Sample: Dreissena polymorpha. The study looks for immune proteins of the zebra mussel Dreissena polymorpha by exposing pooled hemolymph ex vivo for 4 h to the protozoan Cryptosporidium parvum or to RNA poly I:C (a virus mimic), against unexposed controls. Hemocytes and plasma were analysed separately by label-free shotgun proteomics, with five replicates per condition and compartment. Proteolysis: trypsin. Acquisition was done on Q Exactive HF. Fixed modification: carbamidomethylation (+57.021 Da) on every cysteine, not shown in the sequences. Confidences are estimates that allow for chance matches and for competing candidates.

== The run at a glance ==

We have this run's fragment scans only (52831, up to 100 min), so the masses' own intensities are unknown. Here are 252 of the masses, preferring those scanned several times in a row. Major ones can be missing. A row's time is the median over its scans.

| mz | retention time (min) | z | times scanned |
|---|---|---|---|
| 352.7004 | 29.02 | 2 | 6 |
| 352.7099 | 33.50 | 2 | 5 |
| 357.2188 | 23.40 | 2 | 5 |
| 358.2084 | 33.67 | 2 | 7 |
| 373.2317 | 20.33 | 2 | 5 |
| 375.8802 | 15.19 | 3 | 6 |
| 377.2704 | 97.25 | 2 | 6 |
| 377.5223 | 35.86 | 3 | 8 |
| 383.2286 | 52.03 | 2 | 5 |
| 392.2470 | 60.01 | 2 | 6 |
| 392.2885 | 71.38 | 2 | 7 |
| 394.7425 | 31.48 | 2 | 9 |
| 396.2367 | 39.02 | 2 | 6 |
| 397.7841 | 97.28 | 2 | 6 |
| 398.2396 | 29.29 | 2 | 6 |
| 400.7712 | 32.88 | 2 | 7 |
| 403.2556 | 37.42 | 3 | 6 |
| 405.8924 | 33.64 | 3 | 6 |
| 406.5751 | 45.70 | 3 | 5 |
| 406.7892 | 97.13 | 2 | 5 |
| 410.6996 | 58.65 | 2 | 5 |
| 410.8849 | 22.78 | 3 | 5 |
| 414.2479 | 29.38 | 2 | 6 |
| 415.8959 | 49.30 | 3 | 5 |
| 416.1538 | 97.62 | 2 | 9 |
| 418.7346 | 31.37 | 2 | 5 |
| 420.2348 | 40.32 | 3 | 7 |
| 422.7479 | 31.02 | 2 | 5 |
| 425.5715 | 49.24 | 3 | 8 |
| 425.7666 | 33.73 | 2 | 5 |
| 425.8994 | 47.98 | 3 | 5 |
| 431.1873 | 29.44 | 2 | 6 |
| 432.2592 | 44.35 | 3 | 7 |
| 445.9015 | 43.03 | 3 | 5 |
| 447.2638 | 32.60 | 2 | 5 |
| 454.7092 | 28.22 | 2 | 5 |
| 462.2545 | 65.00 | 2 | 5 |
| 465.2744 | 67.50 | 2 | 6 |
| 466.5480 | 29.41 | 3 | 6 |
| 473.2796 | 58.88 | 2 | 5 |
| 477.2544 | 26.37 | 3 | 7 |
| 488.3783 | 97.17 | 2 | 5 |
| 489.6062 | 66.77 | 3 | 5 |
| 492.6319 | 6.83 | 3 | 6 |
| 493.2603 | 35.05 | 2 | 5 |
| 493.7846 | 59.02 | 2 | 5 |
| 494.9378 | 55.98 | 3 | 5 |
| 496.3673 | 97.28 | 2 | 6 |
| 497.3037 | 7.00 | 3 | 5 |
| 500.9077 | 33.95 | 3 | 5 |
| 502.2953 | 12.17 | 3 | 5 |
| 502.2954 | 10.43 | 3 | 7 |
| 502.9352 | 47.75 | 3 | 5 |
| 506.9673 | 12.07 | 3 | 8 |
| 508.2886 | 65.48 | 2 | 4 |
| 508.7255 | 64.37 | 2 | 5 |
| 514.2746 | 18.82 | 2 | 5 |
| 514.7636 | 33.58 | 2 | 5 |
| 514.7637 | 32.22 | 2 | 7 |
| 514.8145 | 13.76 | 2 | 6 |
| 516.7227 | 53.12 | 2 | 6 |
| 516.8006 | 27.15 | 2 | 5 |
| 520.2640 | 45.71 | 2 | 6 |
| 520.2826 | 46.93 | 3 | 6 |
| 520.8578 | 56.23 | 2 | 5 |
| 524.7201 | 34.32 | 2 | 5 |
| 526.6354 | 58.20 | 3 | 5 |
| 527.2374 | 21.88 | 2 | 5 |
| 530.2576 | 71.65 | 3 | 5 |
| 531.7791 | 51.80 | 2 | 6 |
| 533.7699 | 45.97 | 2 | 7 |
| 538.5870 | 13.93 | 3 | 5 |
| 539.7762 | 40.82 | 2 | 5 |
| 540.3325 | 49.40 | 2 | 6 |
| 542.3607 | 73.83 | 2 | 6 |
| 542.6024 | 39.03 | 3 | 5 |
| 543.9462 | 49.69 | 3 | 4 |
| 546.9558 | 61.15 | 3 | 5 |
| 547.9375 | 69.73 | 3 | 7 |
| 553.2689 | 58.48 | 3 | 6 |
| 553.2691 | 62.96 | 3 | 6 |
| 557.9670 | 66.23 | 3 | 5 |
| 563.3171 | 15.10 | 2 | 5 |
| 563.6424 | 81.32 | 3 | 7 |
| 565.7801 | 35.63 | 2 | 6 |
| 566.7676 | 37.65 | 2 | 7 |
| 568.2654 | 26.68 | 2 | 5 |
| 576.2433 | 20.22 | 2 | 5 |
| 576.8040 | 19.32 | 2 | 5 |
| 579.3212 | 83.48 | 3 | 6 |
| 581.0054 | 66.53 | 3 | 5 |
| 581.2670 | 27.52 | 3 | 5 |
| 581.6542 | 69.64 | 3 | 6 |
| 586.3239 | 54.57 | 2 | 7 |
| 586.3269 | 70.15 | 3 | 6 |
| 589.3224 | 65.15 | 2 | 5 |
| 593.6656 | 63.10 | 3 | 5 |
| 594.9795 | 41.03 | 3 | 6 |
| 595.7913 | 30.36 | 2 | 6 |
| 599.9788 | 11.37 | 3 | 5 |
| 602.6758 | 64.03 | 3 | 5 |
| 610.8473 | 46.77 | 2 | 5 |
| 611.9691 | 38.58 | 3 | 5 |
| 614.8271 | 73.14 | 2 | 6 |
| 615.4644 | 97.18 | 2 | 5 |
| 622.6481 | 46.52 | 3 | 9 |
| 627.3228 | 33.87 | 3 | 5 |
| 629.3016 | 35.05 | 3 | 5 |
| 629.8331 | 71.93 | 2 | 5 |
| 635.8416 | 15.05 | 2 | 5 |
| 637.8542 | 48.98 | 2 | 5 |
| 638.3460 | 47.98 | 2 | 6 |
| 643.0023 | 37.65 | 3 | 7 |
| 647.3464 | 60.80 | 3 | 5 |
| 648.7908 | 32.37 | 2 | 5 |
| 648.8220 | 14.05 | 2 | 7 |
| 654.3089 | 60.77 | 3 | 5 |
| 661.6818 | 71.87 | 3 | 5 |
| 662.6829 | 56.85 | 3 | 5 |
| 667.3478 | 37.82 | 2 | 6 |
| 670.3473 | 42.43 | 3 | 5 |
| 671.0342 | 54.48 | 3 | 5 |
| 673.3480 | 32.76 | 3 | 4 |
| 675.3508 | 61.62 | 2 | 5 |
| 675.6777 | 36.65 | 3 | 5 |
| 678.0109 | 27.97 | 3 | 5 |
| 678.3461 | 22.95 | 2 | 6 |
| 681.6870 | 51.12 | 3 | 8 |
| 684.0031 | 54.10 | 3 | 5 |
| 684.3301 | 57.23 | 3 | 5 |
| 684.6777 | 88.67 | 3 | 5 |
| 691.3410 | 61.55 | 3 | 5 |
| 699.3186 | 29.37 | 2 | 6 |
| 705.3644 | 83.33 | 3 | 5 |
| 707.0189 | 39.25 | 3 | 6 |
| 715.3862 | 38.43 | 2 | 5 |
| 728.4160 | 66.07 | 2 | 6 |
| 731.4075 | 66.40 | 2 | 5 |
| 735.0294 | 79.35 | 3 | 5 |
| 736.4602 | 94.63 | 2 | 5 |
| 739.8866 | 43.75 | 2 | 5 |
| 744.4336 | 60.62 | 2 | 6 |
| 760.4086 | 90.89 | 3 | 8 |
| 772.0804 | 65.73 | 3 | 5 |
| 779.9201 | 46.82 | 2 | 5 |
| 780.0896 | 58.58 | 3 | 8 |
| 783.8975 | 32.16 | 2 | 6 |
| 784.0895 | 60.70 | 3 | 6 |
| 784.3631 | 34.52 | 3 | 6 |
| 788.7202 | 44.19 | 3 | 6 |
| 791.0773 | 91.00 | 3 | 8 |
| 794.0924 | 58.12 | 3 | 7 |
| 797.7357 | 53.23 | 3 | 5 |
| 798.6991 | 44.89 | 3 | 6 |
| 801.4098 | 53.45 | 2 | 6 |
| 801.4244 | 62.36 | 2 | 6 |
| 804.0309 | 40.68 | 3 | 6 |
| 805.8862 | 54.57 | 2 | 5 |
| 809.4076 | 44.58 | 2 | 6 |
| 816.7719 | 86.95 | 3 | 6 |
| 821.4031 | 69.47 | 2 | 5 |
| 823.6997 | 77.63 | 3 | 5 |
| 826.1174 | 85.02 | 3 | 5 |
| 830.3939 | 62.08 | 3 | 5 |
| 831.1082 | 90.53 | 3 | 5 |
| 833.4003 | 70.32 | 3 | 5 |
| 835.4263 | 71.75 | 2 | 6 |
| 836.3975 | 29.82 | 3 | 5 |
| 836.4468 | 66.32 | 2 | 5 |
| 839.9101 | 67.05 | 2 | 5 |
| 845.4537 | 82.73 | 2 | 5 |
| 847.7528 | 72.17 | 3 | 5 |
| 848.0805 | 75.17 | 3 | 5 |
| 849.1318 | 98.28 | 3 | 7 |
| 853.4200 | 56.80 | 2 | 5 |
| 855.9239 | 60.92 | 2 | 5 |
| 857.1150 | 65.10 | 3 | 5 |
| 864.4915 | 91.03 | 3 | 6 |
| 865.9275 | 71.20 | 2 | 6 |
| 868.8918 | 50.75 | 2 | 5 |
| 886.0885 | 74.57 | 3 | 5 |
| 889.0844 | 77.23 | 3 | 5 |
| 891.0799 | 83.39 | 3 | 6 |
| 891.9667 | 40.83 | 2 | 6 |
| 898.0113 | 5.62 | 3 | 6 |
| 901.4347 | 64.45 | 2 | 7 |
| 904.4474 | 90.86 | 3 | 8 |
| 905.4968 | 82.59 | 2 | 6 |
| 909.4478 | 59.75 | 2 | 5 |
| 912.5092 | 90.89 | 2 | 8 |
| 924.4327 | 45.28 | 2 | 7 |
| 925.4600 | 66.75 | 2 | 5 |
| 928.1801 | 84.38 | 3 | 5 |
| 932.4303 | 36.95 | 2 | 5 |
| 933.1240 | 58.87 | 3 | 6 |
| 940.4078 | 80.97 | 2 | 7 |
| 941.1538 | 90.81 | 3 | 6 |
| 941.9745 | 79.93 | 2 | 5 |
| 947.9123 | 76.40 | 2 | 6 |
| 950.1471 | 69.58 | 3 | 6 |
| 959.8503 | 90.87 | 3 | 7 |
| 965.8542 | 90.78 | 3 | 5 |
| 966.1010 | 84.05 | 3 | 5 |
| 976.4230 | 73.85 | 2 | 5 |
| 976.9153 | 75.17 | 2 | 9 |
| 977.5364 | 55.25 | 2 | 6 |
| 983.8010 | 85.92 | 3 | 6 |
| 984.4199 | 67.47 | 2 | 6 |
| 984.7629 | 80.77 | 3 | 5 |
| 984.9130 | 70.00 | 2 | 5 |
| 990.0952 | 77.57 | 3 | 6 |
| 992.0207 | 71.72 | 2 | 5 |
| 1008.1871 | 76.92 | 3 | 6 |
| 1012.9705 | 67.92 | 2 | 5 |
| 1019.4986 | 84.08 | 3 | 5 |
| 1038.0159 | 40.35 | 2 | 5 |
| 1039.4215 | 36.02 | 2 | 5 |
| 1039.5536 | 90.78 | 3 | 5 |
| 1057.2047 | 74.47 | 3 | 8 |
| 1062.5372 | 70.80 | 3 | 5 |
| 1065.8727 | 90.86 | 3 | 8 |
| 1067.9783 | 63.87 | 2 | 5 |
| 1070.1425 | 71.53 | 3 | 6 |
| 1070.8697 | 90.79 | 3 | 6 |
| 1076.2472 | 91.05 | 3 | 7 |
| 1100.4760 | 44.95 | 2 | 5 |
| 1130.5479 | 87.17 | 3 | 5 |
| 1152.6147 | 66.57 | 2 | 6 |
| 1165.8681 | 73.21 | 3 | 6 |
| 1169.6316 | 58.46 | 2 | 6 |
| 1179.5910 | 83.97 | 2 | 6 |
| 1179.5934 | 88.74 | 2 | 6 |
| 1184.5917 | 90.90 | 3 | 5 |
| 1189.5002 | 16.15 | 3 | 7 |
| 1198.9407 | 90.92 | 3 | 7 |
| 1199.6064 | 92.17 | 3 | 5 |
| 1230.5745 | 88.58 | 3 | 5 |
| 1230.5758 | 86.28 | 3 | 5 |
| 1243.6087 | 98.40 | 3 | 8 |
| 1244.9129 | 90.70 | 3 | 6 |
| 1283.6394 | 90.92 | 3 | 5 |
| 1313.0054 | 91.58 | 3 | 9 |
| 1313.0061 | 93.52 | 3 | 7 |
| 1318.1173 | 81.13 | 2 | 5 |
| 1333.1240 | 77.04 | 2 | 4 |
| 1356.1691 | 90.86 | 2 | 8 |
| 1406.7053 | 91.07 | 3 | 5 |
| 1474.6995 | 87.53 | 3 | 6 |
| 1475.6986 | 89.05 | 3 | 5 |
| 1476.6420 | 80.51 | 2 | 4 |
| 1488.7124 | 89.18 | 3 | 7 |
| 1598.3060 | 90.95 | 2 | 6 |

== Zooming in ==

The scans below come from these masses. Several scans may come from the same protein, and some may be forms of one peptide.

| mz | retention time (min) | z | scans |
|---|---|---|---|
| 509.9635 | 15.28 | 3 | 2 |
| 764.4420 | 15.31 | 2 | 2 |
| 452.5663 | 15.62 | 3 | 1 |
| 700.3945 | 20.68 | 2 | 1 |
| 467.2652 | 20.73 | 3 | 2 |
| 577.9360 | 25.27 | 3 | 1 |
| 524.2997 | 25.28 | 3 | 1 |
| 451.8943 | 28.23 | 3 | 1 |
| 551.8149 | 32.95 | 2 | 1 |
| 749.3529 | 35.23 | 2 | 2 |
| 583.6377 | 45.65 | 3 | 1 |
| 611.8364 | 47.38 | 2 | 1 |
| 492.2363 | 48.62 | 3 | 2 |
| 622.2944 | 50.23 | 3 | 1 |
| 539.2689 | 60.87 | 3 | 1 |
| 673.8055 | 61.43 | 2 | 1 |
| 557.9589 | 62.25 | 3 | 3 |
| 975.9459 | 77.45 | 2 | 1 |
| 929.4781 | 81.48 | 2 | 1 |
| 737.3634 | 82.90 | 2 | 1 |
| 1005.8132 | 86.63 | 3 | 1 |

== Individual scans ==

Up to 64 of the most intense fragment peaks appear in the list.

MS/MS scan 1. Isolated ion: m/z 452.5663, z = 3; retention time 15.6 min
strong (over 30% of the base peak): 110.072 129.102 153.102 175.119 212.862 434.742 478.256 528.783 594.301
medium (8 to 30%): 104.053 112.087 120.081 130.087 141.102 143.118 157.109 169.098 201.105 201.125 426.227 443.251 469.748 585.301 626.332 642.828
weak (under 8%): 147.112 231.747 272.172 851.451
Putative peptide: APMTSPQSQRPR [confident, 99%]
Source protein: Uncharacterized protein (DPMN_167206, A0A9D4EYD0)
Peak labels: y(1) +R (175.12) | y(2) +P (272.17) | y(7)++ (434.74) | y(8)++ +S (478.26) | y(9)++ +T (528.78) | y(10)++ +M (594.30) | y(11)++ +P (642.83) | b(2) +AP (169.10) | y(1)-H2O (157.11) | y(5)-NH3 (626.33) | y(7)-NH3 (851.45) | y(7)-NH3++ (426.23) | y(8)-NH3++ (469.75) | y(10)-H2O++ (585.30) | a(2) (141.10) | immonium M (104.05) | immonium R-NH3 (112.09)

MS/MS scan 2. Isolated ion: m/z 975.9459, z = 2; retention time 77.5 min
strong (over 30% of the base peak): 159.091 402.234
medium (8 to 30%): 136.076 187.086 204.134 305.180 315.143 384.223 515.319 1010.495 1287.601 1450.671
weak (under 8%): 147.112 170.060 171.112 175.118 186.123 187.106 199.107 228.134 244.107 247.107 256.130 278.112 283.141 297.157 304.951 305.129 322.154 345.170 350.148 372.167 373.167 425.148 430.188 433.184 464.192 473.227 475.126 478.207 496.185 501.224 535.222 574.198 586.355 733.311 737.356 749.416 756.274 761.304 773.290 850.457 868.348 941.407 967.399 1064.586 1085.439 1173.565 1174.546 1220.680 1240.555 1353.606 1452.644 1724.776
Putative peptide: AGWWYNYCTYALPTGK [confident, 99%]
Source protein: Fibrinogen C-terminal domain-containing protein (DPMN_129885, A0A9D4H6P2)
Peak labels: y(1) +K (147.11) | y(2) +G (204.13) | y(3) +T (305.18) | y(4) +P (402.23) | y(5) +L (515.32) | y(6) +A (586.36) | y(7) +Y (749.42) | y(8) +T (850.46) | y(9) +C (1010.50) | y(10) +Y (1173.57) | y(11) +N (1287.60) | y(12) +Y (1450.67) | b(3) +AGW (315.14) | b(4) +W (501.22) | y(2)-H2O (186.12) | y(2)-NH3 (187.11) | y(4)-H2O (384.22) | b(6)-NH3 (761.30) | a(4) (473.23) | int PT-CO (171.11) | int PT (199.11) | int GW (244.11) | int PTG (256.13) | int YN (278.11) | int WY-CO (322.15) | int WW-CO (345.17) | int WY (350.15) | int WW (373.17) | int YCT (425.15) | int GWW (430.19) | int WYN (464.19) | int CTYA (496.19) | immonium Y (136.08) | immonium W (159.09)

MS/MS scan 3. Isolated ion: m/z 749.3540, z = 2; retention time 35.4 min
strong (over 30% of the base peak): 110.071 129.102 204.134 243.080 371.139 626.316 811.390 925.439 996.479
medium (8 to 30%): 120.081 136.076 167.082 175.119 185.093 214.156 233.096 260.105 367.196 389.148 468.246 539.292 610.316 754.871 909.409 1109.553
Putative peptide: EMQLANGQSATYGK [confident, 99%]
Source protein: Uncharacterized protein (DPMN_167206, A0A9D4EYD0)
Peak labels: y(2) +GK (204.13) | y(3) +Y (367.20) | y(4) +T (468.25) | y(5) +A (539.29) | y(6) +S (626.32) | y(8) +GQ (811.39) | y(9) +N (925.44) | y(10) +A (996.48) | y(11) +L (1109.55) | b(3) +EMQ (389.15) | y(1)-H2O (129.10) | y(12)-H2O++ (610.32) | b(2)-H2O (243.08) | b(3)-H2O (371.14) | a(2) (233.10) | int MQ (260.11) | immonium Y (136.08)

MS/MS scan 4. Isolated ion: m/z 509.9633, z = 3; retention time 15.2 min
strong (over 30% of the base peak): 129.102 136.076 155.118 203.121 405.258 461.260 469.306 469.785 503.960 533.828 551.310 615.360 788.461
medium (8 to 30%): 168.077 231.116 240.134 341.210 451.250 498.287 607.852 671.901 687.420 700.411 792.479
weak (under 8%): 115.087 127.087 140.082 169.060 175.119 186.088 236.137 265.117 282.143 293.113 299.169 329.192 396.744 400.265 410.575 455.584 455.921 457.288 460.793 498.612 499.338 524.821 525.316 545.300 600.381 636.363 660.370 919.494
Putative peptide: QGLYEKPVRPGRK [confident, 99%]
Source protein: 40S ribosomal protein S24 (DPMN_024520, A0A9D4RCD6)
Peak labels: y(4) (457.29) | y(7)++ +PVR (405.26) | y(8)++ +K (469.31) | y(9)++ +E (533.83) | y(10)++ +Y (615.36) | y(10)+++ (410.58) | y(11)++ +L (671.90) | y(12)++ +G (700.41) | b(2) +QG (186.09) | b(3) +L (299.17) | y(1)-H2O (129.10) | y(7)-NH3 (792.48) | y(7)-NH3++ (396.74) | y(8)-NH3++ (460.79) | y(9)-H2O++ (524.82) | y(9)-NH3++ (525.32) | b(2)-H2O (168.08) | b(2)-NH3 (169.06) | b(3)-NH3 (282.14) | p-H2O+++ (503.96) | int YE-CO (265.12) | int YE (293.11) | immonium Y (136.08)

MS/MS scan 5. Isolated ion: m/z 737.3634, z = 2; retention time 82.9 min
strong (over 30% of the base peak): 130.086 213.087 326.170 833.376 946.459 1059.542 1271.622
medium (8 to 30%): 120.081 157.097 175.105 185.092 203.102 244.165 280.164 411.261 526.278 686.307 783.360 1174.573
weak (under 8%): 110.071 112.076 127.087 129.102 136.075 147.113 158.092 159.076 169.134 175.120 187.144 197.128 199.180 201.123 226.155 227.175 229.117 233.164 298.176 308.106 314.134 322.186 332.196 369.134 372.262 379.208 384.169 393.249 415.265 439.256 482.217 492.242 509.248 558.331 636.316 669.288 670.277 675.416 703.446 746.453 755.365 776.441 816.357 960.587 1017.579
Putative peptide: TTPDLIFCFGFR [confident, 99%]
Source protein: 40S ribosomal protein S24 (DPMN_024520, A0A9D4RCD6)
Peak labels: y(1) +R (175.12) | y(2) +F (322.19) | y(3) +G (379.21) | y(4) +F (526.28) | y(5) +C (686.31) | y(6) +F (833.38) | y(7) +I (946.46) | y(8) +L (1059.54) | y(9) +D (1174.57) | y(10) +P (1271.62) | y(10)++ (636.32) | b(2) +TT (203.10) | y(1)-NH3 (158.09) | y(4)-NH3 (509.25) | b(2)-H2O (185.09) | a(2) (175.11) | int LI-CO (199.18) | int DL-CO (201.12) | int PD (213.09) | int LI (227.18) | int DL (229.12) | int FC (308.11) | int TPD (314.13) | int PDL (326.17) | int PDLI (439.26) | immonium F (120.08)

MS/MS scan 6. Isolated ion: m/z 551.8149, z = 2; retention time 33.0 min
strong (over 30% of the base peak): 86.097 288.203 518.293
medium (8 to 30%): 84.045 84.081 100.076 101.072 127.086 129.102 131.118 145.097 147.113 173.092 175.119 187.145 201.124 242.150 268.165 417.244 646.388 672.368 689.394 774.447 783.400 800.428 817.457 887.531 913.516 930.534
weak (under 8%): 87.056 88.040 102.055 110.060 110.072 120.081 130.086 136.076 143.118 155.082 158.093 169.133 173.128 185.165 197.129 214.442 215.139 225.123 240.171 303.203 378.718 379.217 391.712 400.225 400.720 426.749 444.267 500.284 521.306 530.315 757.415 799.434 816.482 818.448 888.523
Putative peptide: ATLQK[Carbamyl]TEIR [fairly confident, 90%]
Source protein: 40S ribosomal protein S24 (DPMN_024520, A0A9D4RCD6)
Peak labels: y(1) +R (175.12) | y(2) +I (288.20) | y(3) +E (417.24) | y(4) +T (518.29) | y(5) +K[Carbamyl] (689.39) | y(6) +Q (817.46) | y(7) +L (930.53) | b(2) +AT (173.09) | y(1)-NH3 (158.09) | y(4)-H2O (500.28) | y(5)-NH3 (672.37) | y(6)-H2O (799.43) | y(6)-NH3 (800.43) | y(6)-NH3++ (400.72) | y(7)-NH3 (913.52) | b(2)-H2O (155.08) | b(3)-H2O (268.17) | a(2) (145.10) | int TL-CO (187.15) | int TL-H2O (197.13) | int TL (215.14) | int LQ (242.15) | immonium E-H2O (84.05) | immonium L/I (86.10) | immonium Q (101.07) | immonium E (102.06)

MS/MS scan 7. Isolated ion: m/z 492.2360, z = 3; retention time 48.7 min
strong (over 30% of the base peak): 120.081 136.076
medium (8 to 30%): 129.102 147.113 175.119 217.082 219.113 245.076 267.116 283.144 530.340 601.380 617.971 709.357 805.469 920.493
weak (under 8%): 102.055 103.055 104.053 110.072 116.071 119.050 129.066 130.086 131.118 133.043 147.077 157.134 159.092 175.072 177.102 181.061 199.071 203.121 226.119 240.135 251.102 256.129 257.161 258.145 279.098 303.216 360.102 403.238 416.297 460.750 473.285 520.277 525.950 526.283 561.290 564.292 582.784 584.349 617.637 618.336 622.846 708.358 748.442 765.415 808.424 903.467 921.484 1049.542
Putative peptide: FYDEDGFANLRK [confident, 99%]
Source protein: Translocon-associated protein subunit delta (DPMN_004582, A0A9D4MRZ3)
Peak labels: y(1) +K (147.11) | y(2) +R (303.22) | y(3) +L (416.30) | y(4) +N (530.34) | y(5) +A (601.38) | y(6) +F (748.44) | y(7) +G (805.47) | y(7)++ (403.24) | y(8) +D (920.49) | y(8)++ (460.75) | y(9) +E (1049.54) | y(10)++ +D (582.78) | y(1)-H2O (129.10) | y(1)-NH3 (130.09) | y(4)-NH3++ (257.16) | y(5)-NH3 (584.35) | y(8)-NH3 (903.47) | a(2) (283.14) | int DE-CO (217.08) | int FA (219.11) | int DE (245.08) | int YD-CO (251.10) | int YD (279.10) | int DED (360.10) | immonium E (102.06) | immonium F (120.08) | immonium Y (136.08)

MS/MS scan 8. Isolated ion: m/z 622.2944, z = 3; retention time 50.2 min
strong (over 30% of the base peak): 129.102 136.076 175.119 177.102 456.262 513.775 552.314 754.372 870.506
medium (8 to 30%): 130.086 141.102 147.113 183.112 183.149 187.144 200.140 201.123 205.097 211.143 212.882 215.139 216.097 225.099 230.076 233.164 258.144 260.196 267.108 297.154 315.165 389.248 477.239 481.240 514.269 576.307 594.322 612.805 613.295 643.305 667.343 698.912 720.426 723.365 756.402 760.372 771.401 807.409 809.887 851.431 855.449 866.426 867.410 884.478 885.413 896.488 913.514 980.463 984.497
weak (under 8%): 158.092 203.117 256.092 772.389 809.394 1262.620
Putative peptide: ITLHEEQEMSDYTIR [confident, 99%]
Source protein: protein-tyrosine-phosphatase (DPMN_179761, A0A9D4EEL6)
Peak labels: y(1) +R (175.12) | y(3) +TI (389.25) | y(4) +Y (552.31) | y(5) +D (667.34) | y(6) +S (754.37) | y(7) +M (885.41) | b(2) +IT (215.14) | b(5) +LHE (594.32) | b(6) +E (723.37) | b(7) +Q (851.43) | b(8) +E (980.46) | y(1)-NH3 (158.09) | y(7)-H2O (867.41) | b(5)-H2O (576.31) | a(2) (187.14) | int TLHE (481.24) | immonium Y (136.08)

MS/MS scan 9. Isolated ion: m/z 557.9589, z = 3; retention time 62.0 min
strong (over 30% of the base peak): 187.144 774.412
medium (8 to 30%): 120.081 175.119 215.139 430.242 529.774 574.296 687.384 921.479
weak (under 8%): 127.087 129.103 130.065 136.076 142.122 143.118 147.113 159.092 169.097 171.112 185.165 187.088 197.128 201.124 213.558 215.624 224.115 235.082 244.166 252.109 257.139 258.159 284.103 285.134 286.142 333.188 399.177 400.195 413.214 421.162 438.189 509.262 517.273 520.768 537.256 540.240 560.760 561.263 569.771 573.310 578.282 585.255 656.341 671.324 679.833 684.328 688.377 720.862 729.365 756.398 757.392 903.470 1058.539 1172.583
Putative peptide: TLVWNHFSLGSPASR [confident, 99%]
Source protein: Fibrinogen C-terminal domain-containing protein (DPMN_129885, A0A9D4H6P2)
Peak labels: y(1) +R (175.12) | y(3) +AS (333.19) | y(4) +P (430.24) | y(4)++ (215.62) | y(5) +S (517.27) | y(6) +G (574.30) | y(7) +L (687.38) | y(8) +S (774.41) | y(9) +F (921.48) | y(10) +H (1058.54) | y(10)++ (529.77) | y(11) +N (1172.58) | y(12)++ +W (679.83) | y(13)++ +V (729.37) | b(2) +TL (215.14) | y(4)-NH3 (413.21) | y(8)-H2O (756.40) | y(8)-NH3 (757.39) | y(9)-H2O (903.47) | y(10)-H2O++ (520.77) | y(11)-NH3++ (578.28) | y(12)-NH3++ (671.32) | y(13)-NH3++ (720.86) | b(2)-H2O (197.13) | a(2) (187.14) | int LG-CO (143.12) | int PA (169.10) | int LG (171.11) | int SL (201.12) | int NH-CO (224.12) | int NH (252.11) | int HF-CO (257.14) | int HF (285.13) | int NHF (399.18) | int WNH (438.19) | int VWNH (537.26) | int WNHF (585.26) | immonium F (120.08) | immonium W (159.09)

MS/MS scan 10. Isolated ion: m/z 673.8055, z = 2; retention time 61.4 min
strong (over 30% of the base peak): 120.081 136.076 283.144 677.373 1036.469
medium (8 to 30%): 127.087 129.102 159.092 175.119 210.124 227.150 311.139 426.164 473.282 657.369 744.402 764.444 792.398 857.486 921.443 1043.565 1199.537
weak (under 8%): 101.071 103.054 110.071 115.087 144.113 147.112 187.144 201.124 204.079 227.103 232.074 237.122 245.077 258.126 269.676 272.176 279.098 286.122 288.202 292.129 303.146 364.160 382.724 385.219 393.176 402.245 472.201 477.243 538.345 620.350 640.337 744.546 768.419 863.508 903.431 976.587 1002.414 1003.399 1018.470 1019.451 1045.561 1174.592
Compared with scan 7, this peptide measures about 128.09 Da lighter. Moved by the same mass: that scan's y(3) to 288.20 (y(2) here), y(4) to 402.25 (y(3) here), y(5) to 473.28 (y(4) here), y(6) to 620.35 (y(5) here), y(7) to 677.37 (y(6) here).
Putative peptide: FYDEDGFANLR [confident, 99%]
Source protein: Translocon-associated protein subunit delta (DPMN_004582, A0A9D4MRZ3)
Peak labels: y(1) +R (175.12) | y(2) +L (288.20) | y(3) +N (402.25) | y(4) +A (473.28) | y(5) +F (620.35) | y(6) +G (677.37) | y(7) +D (792.40) | y(8) +E (921.44) | y(9) +D (1036.47) | y(10) +Y (1199.54) | b(2) +FY (311.14) | b(3) +D (426.16) | y(3)-NH3 (385.22) | y(8)-H2O (903.43) | y(9)-NH3 (1019.45) | a(2) (283.14) | int DE (245.08) | int YD (279.10) | immonium F (120.08) | immonium Y (136.08)

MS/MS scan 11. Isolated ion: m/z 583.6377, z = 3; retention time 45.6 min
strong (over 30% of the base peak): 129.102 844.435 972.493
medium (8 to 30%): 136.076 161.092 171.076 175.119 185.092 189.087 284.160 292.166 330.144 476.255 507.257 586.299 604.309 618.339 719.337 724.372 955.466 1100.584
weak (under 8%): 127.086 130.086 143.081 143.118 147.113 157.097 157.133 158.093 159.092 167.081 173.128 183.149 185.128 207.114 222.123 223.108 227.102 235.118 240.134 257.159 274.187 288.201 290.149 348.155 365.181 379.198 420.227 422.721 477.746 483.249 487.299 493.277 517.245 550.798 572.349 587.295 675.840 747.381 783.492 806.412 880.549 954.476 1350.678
Putative peptide: TSLPSYKQPEMNVVR [confident, 99%]
Source protein: PX domain-containing protein (DPMN_098890, A0A9D4R636)
Peak labels: y(1) +R (175.12) | y(2) +V (274.19) | y(4) +NV (487.30) | y(5) +M (618.34) | y(6) +E (747.38) | y(7) +P (844.44) | y(7)++ (422.72) | y(8) +Q (972.49) | y(9) +K (1100.58) | y(9)++ (550.80) | y(11) +SY (1350.68) | y(11)++ (675.84) | y(12)++ +P (724.37) | y(12)+++ (483.25) | b(2) +TS (189.09) | y(1)-NH3 (158.09) | y(2)-NH3 (257.16) | y(8)-H2O (954.48) | y(8)-NH3 (955.47) | y(8)-H2O++ (477.75) | b(2)-H2O (171.08) | b(3)-H2O (284.16) | a(2) (161.09) | int PS-CO (157.10) | int PS-H2O (167.08) | int PS (185.09) | int PE (227.10) | int YK (292.17) | int PSY-H2O (330.14) | int PSY (348.16) | int SYK (379.20) | int YKQ (420.23) | int SYKQ (507.26) | int PSYKQ (604.31) | immonium Y (136.08)

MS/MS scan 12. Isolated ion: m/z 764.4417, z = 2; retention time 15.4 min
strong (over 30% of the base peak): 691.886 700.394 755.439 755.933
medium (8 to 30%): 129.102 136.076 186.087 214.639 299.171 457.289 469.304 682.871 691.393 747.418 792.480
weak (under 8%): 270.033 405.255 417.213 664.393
Same neutral mass as scan 4, at another charge and at about the same time. Shared peaks include scan 4's b(2), b(3), y(4), y(7)++ and y(8)++.
Putative peptide: QGLYEKPVRPGRK [confident, 99%]
Source protein: 40S ribosomal protein S24 (DPMN_024520, A0A9D4RCD6)
Peak labels: y(4) (457.29) | y(7)++ +PVR (405.26) | y(8)++ +K (469.30) | b(2) +QG (186.09) | b(3) +L (299.17) | b(12)++ (691.39) | y(1)-H2O (129.10) | y(7)-NH3 (792.48) | y(12)-NH3++ (691.89) | b(12)-NH3++ (682.87) | p-H2O++ (755.44) | p-NH3++ (755.93) | immonium Y (136.08)

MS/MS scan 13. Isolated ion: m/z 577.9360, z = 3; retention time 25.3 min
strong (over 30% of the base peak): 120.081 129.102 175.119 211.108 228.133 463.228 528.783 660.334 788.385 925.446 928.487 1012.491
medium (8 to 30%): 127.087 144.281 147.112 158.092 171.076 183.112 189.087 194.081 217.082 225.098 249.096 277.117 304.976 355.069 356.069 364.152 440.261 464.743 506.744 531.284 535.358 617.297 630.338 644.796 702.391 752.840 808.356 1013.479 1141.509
Putative peptide: VQSEFESHQEEQVR [confident, 99%]
Source protein: VPS37 C-terminal domain-containing protein (DPMN_107706, A0A9D4K799)
Peak labels: y(1) +R (175.12) | y(4) +EQV (531.28) | y(5) +E (660.33) | y(6) +Q (788.39) | y(7) +H (925.45) | y(7)++ (463.23) | y(8) +S (1012.49) | y(8)++ (506.74) | y(9) +E (1141.51) | y(10)++ +F (644.80) | y(12)++ +SE (752.84) | b(2) +VQ (228.13) | y(1)-NH3 (158.09) | y(13)-NH3++ (808.36) | b(2)-NH3 (211.11) | int SE-CO (189.09) | int SE (217.08) | int SH (225.10) | int EF (277.12) | int SEF (364.15) | immonium F (120.08)

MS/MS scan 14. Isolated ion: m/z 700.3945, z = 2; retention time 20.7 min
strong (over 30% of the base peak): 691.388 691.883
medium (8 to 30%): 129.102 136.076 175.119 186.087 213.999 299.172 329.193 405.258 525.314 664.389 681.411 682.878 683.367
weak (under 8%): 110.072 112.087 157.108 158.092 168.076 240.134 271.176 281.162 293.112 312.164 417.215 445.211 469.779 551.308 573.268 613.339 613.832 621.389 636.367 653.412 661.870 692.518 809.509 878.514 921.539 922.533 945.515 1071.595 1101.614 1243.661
Against scan 4, this peptide measures about 128.09 Da lighter. Recurring here: scan 4's b(2) and b(3). Shifted by that mass, divided by the ion's charge: that scan's y(4) to 329.19 (y(3) here), y(8)++ to 405.26 (y(7)++ here), y(9)++ to 469.78 (y(8)++ here), y(10)++ to 551.31 (y(9)++ here), y(12)++ to 636.37 (y(11)++ here).
Putative peptide: QGLYEKPVRPGR [confident, 99%]
Source protein: 40S ribosomal protein S24 (DPMN_024520, A0A9D4RCD6)
Peak labels: y(1) +R (175.12) | y(3) +PG (329.19) | y(6) +PVR (681.41) | y(7) +K (809.51) | y(7)++ (405.26) | y(8)++ +E (469.78) | y(9) +Y (1101.61) | y(9)++ (551.31) | y(11)++ +GL (636.37) | b(2) +QG (186.09) | b(3) +L (299.17) | b(9) (1071.60) | b(11)++ +PG (613.34) | y(1)-H2O (157.11) | y(3)-NH3 (312.16) | y(6)-NH3 (664.39) | b(2)-H2O (168.08) | b(3)-H2O (281.16) | b(4)-NH3 (445.21) | b(5)-H2O (573.27) | a(2) (158.09) | a(3) (271.18) | p-H2O++ (691.39) | p-NH3++ (691.88) | int YE (293.11) | immonium R-NH3 (112.09) | immonium Y (136.08)

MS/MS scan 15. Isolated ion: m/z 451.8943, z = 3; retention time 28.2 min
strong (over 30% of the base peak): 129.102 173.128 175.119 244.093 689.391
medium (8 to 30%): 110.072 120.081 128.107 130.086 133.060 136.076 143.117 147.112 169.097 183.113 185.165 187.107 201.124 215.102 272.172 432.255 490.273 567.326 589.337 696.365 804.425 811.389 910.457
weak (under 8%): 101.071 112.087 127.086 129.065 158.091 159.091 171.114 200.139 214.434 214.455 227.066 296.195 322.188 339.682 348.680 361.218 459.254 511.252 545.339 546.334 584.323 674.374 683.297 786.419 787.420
Putative peptide: SLDQVDETYRK [fairly confident, 90%]
Source protein: Exocyst complex component Sec6 (DPMN_183114, A0A9D4DH04)
Peak labels: y(1) +K (147.11) | y(4) +TYR (567.33) | y(5) +E (696.37) | y(6) +D (811.39) | y(7) +V (910.46) | b(2) +SL (201.12) | y(1)-H2O (129.10) | y(1)-NH3 (130.09) | y(5)-H2O++ (339.68) | y(8)-NH3++ (511.25) | b(2)-H2O (183.11) | a(2) (173.13) | immonium Q (101.07) | immonium R-NH3 (112.09) | immonium Y (136.08)

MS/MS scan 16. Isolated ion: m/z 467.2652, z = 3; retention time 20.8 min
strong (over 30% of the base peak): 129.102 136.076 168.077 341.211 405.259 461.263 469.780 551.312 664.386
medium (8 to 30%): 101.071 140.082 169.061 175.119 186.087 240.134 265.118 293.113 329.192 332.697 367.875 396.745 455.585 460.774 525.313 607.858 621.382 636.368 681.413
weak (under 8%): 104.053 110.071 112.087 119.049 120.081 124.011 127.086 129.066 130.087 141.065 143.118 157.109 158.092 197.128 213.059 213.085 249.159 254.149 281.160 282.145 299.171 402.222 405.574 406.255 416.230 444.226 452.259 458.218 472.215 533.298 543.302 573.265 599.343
Same neutral mass as scan 14, in a different charge state and at about the same time. Recurring here: scan 14's b(3), y(1), y(3), y(6), y(7)++, y(8)++, y(9)++ and y(11)++.
Putative peptide: QGLYEKPVRPGR [confident, 99%]
Source protein: 40S ribosomal protein S24 (DPMN_024520, A0A9D4RCD6)
Peak labels: y(1) +R (175.12) | y(3) +PG (329.19) | y(6) +PVR (681.41) | y(6)++ (341.21) | y(7)++ +K (405.26) | y(8)++ +E (469.78) | y(9)++ +Y (551.31) | y(9)+++ (367.88) | y(10)++ +L (607.86) | y(10)+++ (405.57) | y(11)++ +G (636.37) | b(2) +QG (186.09) | b(3) +L (299.17) | y(1)-H2O (157.11) | y(6)-NH3 (664.39) | y(6)-NH3++ (332.70) | y(7)-NH3++ (396.75) | y(8)-H2O++ (460.77) | y(10)-NH3++ (599.34) | b(2)-H2O (168.08) | b(2)-NH3 (169.06) | b(3)-H2O (281.16) | b(3)-NH3 (282.15) | b(4)-H2O (444.23) | b(5)-H2O (573.27) | a(1) (101.07) | a(2) (158.09) | p-H2O+++ (461.26) | int PV (197.13) | int YE-CO (265.12) | int YE (293.11) | immonium R-NH3 (112.09) | immonium Y (136.08)

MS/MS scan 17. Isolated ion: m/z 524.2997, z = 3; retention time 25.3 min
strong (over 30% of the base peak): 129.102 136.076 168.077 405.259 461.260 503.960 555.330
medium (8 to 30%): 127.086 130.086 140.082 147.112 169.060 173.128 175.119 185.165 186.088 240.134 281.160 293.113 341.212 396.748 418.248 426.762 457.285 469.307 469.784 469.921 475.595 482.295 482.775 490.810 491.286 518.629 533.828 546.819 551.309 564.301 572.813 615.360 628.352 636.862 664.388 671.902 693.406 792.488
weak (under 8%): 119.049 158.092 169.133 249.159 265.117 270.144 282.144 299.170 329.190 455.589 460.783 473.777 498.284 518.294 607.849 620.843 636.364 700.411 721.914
Relative to scan 12, the neutral mass is about 43.01 Da heavier. Recurring here: that scan's b(2), b(3), y(4) and y(7)++. Shifted by that mass, divided by the ion's charge: scan 12's y(8)++ to 490.81.
Putative peptide: QGLYEK[Carbamyl]PVRPGRK [fairly confident, 90%]
Source protein: 40S ribosomal protein S24 (DPMN_024520, A0A9D4RCD6)
Peak labels: y(1) +K (147.11) | y(4) +PGR (457.29) | y(7)++ +PVR (405.26) | y(8)++ +K[Carbamyl] (490.81) | y(9)++ +E (555.33) | y(10)++ +Y (636.86) | y(11)++ +L (693.41) | y(12)++ +G (721.91) | b(2) +QG (186.09) | b(3) +L (299.17) | y(1)-H2O (129.10) | y(1)-NH3 (130.09) | y(7)-NH3 (792.49) | y(7)-NH3++ (396.75) | y(8)-NH3++ (482.30) | y(9)-NH3++ (546.82) | y(10)-NH3++ (628.35) | b(2)-H2O (168.08) | b(2)-NH3 (169.06) | b(3)-H2O (281.16) | b(3)-NH3 (282.14) | a(2) (158.09) | p-H2O+++ (518.29) | p-NH3+++ (518.63) | int YE-CO (265.12) | int YE (293.11) | immonium Y (136.08)

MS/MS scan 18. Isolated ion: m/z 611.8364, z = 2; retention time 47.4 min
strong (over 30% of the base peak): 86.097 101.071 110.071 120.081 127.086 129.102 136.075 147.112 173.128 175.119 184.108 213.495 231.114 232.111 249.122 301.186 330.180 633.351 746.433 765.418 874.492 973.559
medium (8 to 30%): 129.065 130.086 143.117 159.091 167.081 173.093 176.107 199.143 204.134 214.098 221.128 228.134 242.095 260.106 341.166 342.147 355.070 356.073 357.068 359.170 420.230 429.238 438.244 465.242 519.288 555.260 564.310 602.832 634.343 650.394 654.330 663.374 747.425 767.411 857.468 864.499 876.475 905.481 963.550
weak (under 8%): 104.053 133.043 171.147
Putative peptide: QMVVDVLHPGK [confident, 99%]
Source protein: 40S ribosomal protein S24 (DPMN_024520, A0A9D4RCD6)
Peak labels: y(1) +K (147.11) | y(2) +G (204.13) | y(3) +P (301.19) | y(4) +H (438.24) | y(6) +VL (650.39) | y(7) +D (765.42) | y(8) +V (864.50) | y(9) +V (963.55) | b(2) +QM (260.11) | b(3) +V (359.17) | y(1)-H2O (129.10) | y(1)-NH3 (130.09) | b(2)-H2O (242.10) | b(3)-H2O (341.17) | b(3)-NH3 (342.15) | b(5)-H2O (555.26) | b(6)-H2O (654.33) | b(7)-H2O (767.41) | a(1) (101.07) | a(2) (232.11) | p-H2O++ (602.83) | int DVLH (465.24) | immonium L/I (86.10) | immonium M (104.05) | immonium H (110.07)

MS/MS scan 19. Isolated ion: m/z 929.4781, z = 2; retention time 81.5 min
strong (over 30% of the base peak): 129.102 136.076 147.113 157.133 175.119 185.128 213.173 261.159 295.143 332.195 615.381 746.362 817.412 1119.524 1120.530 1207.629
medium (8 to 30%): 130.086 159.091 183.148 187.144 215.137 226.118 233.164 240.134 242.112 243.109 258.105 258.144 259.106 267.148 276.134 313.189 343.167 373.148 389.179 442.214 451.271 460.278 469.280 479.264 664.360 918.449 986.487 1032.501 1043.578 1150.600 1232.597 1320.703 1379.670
Putative peptide: AIFFFLSNTAGNDIAEK [fairly confident, 90%]
Source protein: AAA+ ATPase domain-containing protein (DPMN_114583, A0A9D4QSZ5)
Peak labels: y(1) +K (147.11) | y(4) +IAE (460.28) | y(7) +GND (746.36) | y(8) +A (817.41) | y(9) +T (918.45) | y(10) +N (1032.50) | y(11) +S (1119.52) | y(12) +L (1232.60) | y(13) +F (1379.67) | b(2) +AI (185.13) | b(3) +F (332.20) | b(4) +F (479.26) | y(1)-H2O (129.10) | y(1)-NH3 (130.09) | y(2)-H2O (258.14) | a(2) (157.13) | a(4) (451.27) | int AGN (243.11) | int FFF (442.21) | y(11) iso1 (1120.53)

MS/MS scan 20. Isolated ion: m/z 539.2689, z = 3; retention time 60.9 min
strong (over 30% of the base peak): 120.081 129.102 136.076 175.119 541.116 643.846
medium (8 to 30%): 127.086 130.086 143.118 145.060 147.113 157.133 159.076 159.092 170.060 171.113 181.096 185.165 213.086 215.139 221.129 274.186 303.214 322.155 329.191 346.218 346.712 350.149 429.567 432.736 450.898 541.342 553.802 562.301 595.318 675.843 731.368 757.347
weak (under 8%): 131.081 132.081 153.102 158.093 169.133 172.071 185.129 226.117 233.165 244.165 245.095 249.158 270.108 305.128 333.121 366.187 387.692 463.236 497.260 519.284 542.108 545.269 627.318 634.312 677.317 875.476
Putative peptide: TESPDAIK[Carbamyl]PDRDTK [doubtful, 25%] or [Carbamyl]-TESPDAIKPDRDTK [doubtful, 15%]
Localization is not certain.
Source protein: BAT2 N-terminal domain-containing protein (DPMN_144952, A0A9D4IX15), if the peptide is right
Peak labels for the first candidate: y(1) +K (147.11) | y(4) +RDT (519.28) | y(5) +D (634.31) | y(6) +P (731.37) | y(6)++ (366.19) | b(11)++ (627.32) | y(1)-H2O (129.10) | y(1)-NH3 (130.09) | b(2)-H2O (213.09)

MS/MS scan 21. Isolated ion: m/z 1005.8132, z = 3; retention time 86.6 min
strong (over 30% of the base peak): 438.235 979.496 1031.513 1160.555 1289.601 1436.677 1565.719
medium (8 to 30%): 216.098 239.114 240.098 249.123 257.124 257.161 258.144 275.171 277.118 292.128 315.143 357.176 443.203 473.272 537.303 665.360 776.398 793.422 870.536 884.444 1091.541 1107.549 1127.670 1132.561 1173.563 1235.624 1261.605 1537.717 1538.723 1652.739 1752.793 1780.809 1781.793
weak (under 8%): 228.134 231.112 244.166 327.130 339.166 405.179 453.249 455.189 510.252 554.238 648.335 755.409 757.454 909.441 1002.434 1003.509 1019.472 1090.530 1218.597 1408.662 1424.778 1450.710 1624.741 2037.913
Putative peptide: [Acetyl]-VSQIEREFEEFESQQQWQQVYQK [confident, 99%]
Source protein: protein-tyrosine-phosphatase (DPMN_179761, A0A9D4EEL6)
Peak labels: y(2) +QK (275.17) | y(3) +Y (438.24) | y(4) +V (537.30) | y(5) +Q (665.36) | y(6) +Q (793.42) | y(7) +W (979.50) | y(8) +Q (1107.55) | y(9) +Q (1235.62) | y(11) +SQ (1450.71) | b(3) +[Acetyl]-VSQ (357.18) | b(6) +IER (755.41) | b(7) +E (884.44) | b(8) +F (1031.51) | b(9) +E (1160.56) | b(10) +E (1289.60) | b(11) +F (1436.68) | b(12) +E (1565.72) | b(13) +S (1652.74) | b(14) +Q (1780.81) | y(2)-H2O (257.16) | y(2)-NH3 (258.14) | y(5)-NH3 (648.34) | y(6)-NH3 (776.40) | y(8)-NH3 (1090.53) | y(9)-NH3 (1218.60) | b(3)-H2O (339.17) | a(9) (1132.56) | a(10) (1261.61) | a(12) (1537.72) | a(13) (1624.74) | int SQ (216.10) | int QV (228.13) | int EF-CO (249.12) | int QQ (257.12) | int EF (277.12) | int YQ (292.13) | int QW (315.14) | int QQW (443.20)

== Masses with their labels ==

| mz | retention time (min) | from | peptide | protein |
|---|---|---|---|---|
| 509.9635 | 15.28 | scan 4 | QGLYEKPVRPGRK | 40S ribosomal protein S24 (A0A9D4RCD6) |
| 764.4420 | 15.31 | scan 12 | QGLYEKPVRPGRK | 40S ribosomal protein S24 (A0A9D4RCD6) |
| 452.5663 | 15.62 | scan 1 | APMTSPQSQRPR | Uncharacterized protein (A0A9D4EYD0) |
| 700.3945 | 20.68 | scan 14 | QGLYEKPVRPGR | 40S ribosomal protein S24 (A0A9D4RCD6) |
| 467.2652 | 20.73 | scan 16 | QGLYEKPVRPGR | 40S ribosomal protein S24 (A0A9D4RCD6) |
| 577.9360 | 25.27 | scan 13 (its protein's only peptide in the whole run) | VQSEFESHQEEQVR | VPS37 C-terminal domain-containing protein (A0A9D4K799) (rests on one peptide) |
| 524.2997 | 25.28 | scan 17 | QGLYEK[Carbamyl]PVRPGRK | 40S ribosomal protein S24 (A0A9D4RCD6) |
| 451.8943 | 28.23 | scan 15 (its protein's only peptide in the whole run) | SLDQVDETYRK | Exocyst complex component Sec6 (A0A9D4DH04) (rests on one peptide) |
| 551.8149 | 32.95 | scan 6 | ATLQK[Carbamyl]TEIR | 40S ribosomal protein S24 (A0A9D4RCD6) |
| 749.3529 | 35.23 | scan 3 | EMQLANGQSATYGK | Uncharacterized protein (A0A9D4EYD0) |
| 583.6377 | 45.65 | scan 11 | TSLPSYKQPEMNVVR | PX domain-containing protein (A0A9D4R636) |
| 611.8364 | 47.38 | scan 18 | QMVVDVLHPGK | 40S ribosomal protein S24 (A0A9D4RCD6) |
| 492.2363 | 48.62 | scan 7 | FYDEDGFANLRK | Translocon-associated protein subunit delta (A0A9D4MRZ3) |
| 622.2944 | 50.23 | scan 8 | ITLHEEQEMSDYTIR | protein-tyrosine-phosphatase (A0A9D4EEL6) |
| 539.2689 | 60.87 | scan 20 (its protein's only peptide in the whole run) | TESPDAIK[Carbamyl]PDRDTK (only a guess) | BAT2 N-terminal domain-containing protein (A0A9D4IX15), if the peptide is right (rests on one peptide) |
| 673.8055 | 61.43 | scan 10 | FYDEDGFANLR | Translocon-associated protein subunit delta (A0A9D4MRZ3) |
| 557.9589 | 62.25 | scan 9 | TLVWNHFSLGSPASR | Fibrinogen C-terminal domain-containing protein (A0A9D4H6P2) |
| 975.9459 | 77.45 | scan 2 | AGWWYNYCTYALPTGK | Fibrinogen C-terminal domain-containing protein (A0A9D4H6P2) |
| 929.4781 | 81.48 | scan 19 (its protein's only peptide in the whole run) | AIFFFLSNTAGNDIAEK | AAA+ ATPase domain-containing protein (A0A9D4QSZ5) (rests on one peptide) |
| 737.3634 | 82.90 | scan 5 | TTPDLIFCFGFR | 40S ribosomal protein S24 (A0A9D4RCD6) |
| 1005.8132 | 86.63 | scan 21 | [Acetyl]-VSQIEREFEEFESQQQWQQVYQK | protein-tyrosine-phosphatase (A0A9D4EEL6) |

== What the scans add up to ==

- Scans 1 and 3: 2 peptides of Uncharacterized protein (DPMN_167206, A0A9D4EYD0). These scans cover residues 167-180 and 329-340 of its 506 residues.
- Scans 2 and 9: 2 peptides of Fibrinogen C-terminal domain-containing protein (DPMN_129885, A0A9D4H6P2). These scans cover residues 10-24 and 67-82 of its 122 residues.
- Scans 4, 5, 6, 12, 14, 16, 17 and 18: 5 peptides of 40S ribosomal protein S24 (DPMN_024520, A0A9D4RCD6). These scans cover residues 23-42, 51-62 and 95-107 of its 135 residues.
- Scans 7 and 10: 2 peptides of Translocon-associated protein subunit delta (DPMN_004582, A0A9D4MRZ3). These scans cover residues 107-118 of its 175 residues.
- Scans 8 and 21: 2 peptides of protein-tyrosine-phosphatase (DPMN_179761, A0A9D4EEL6). These scans cover residues 2-24 and 153-167 of its 528 residues.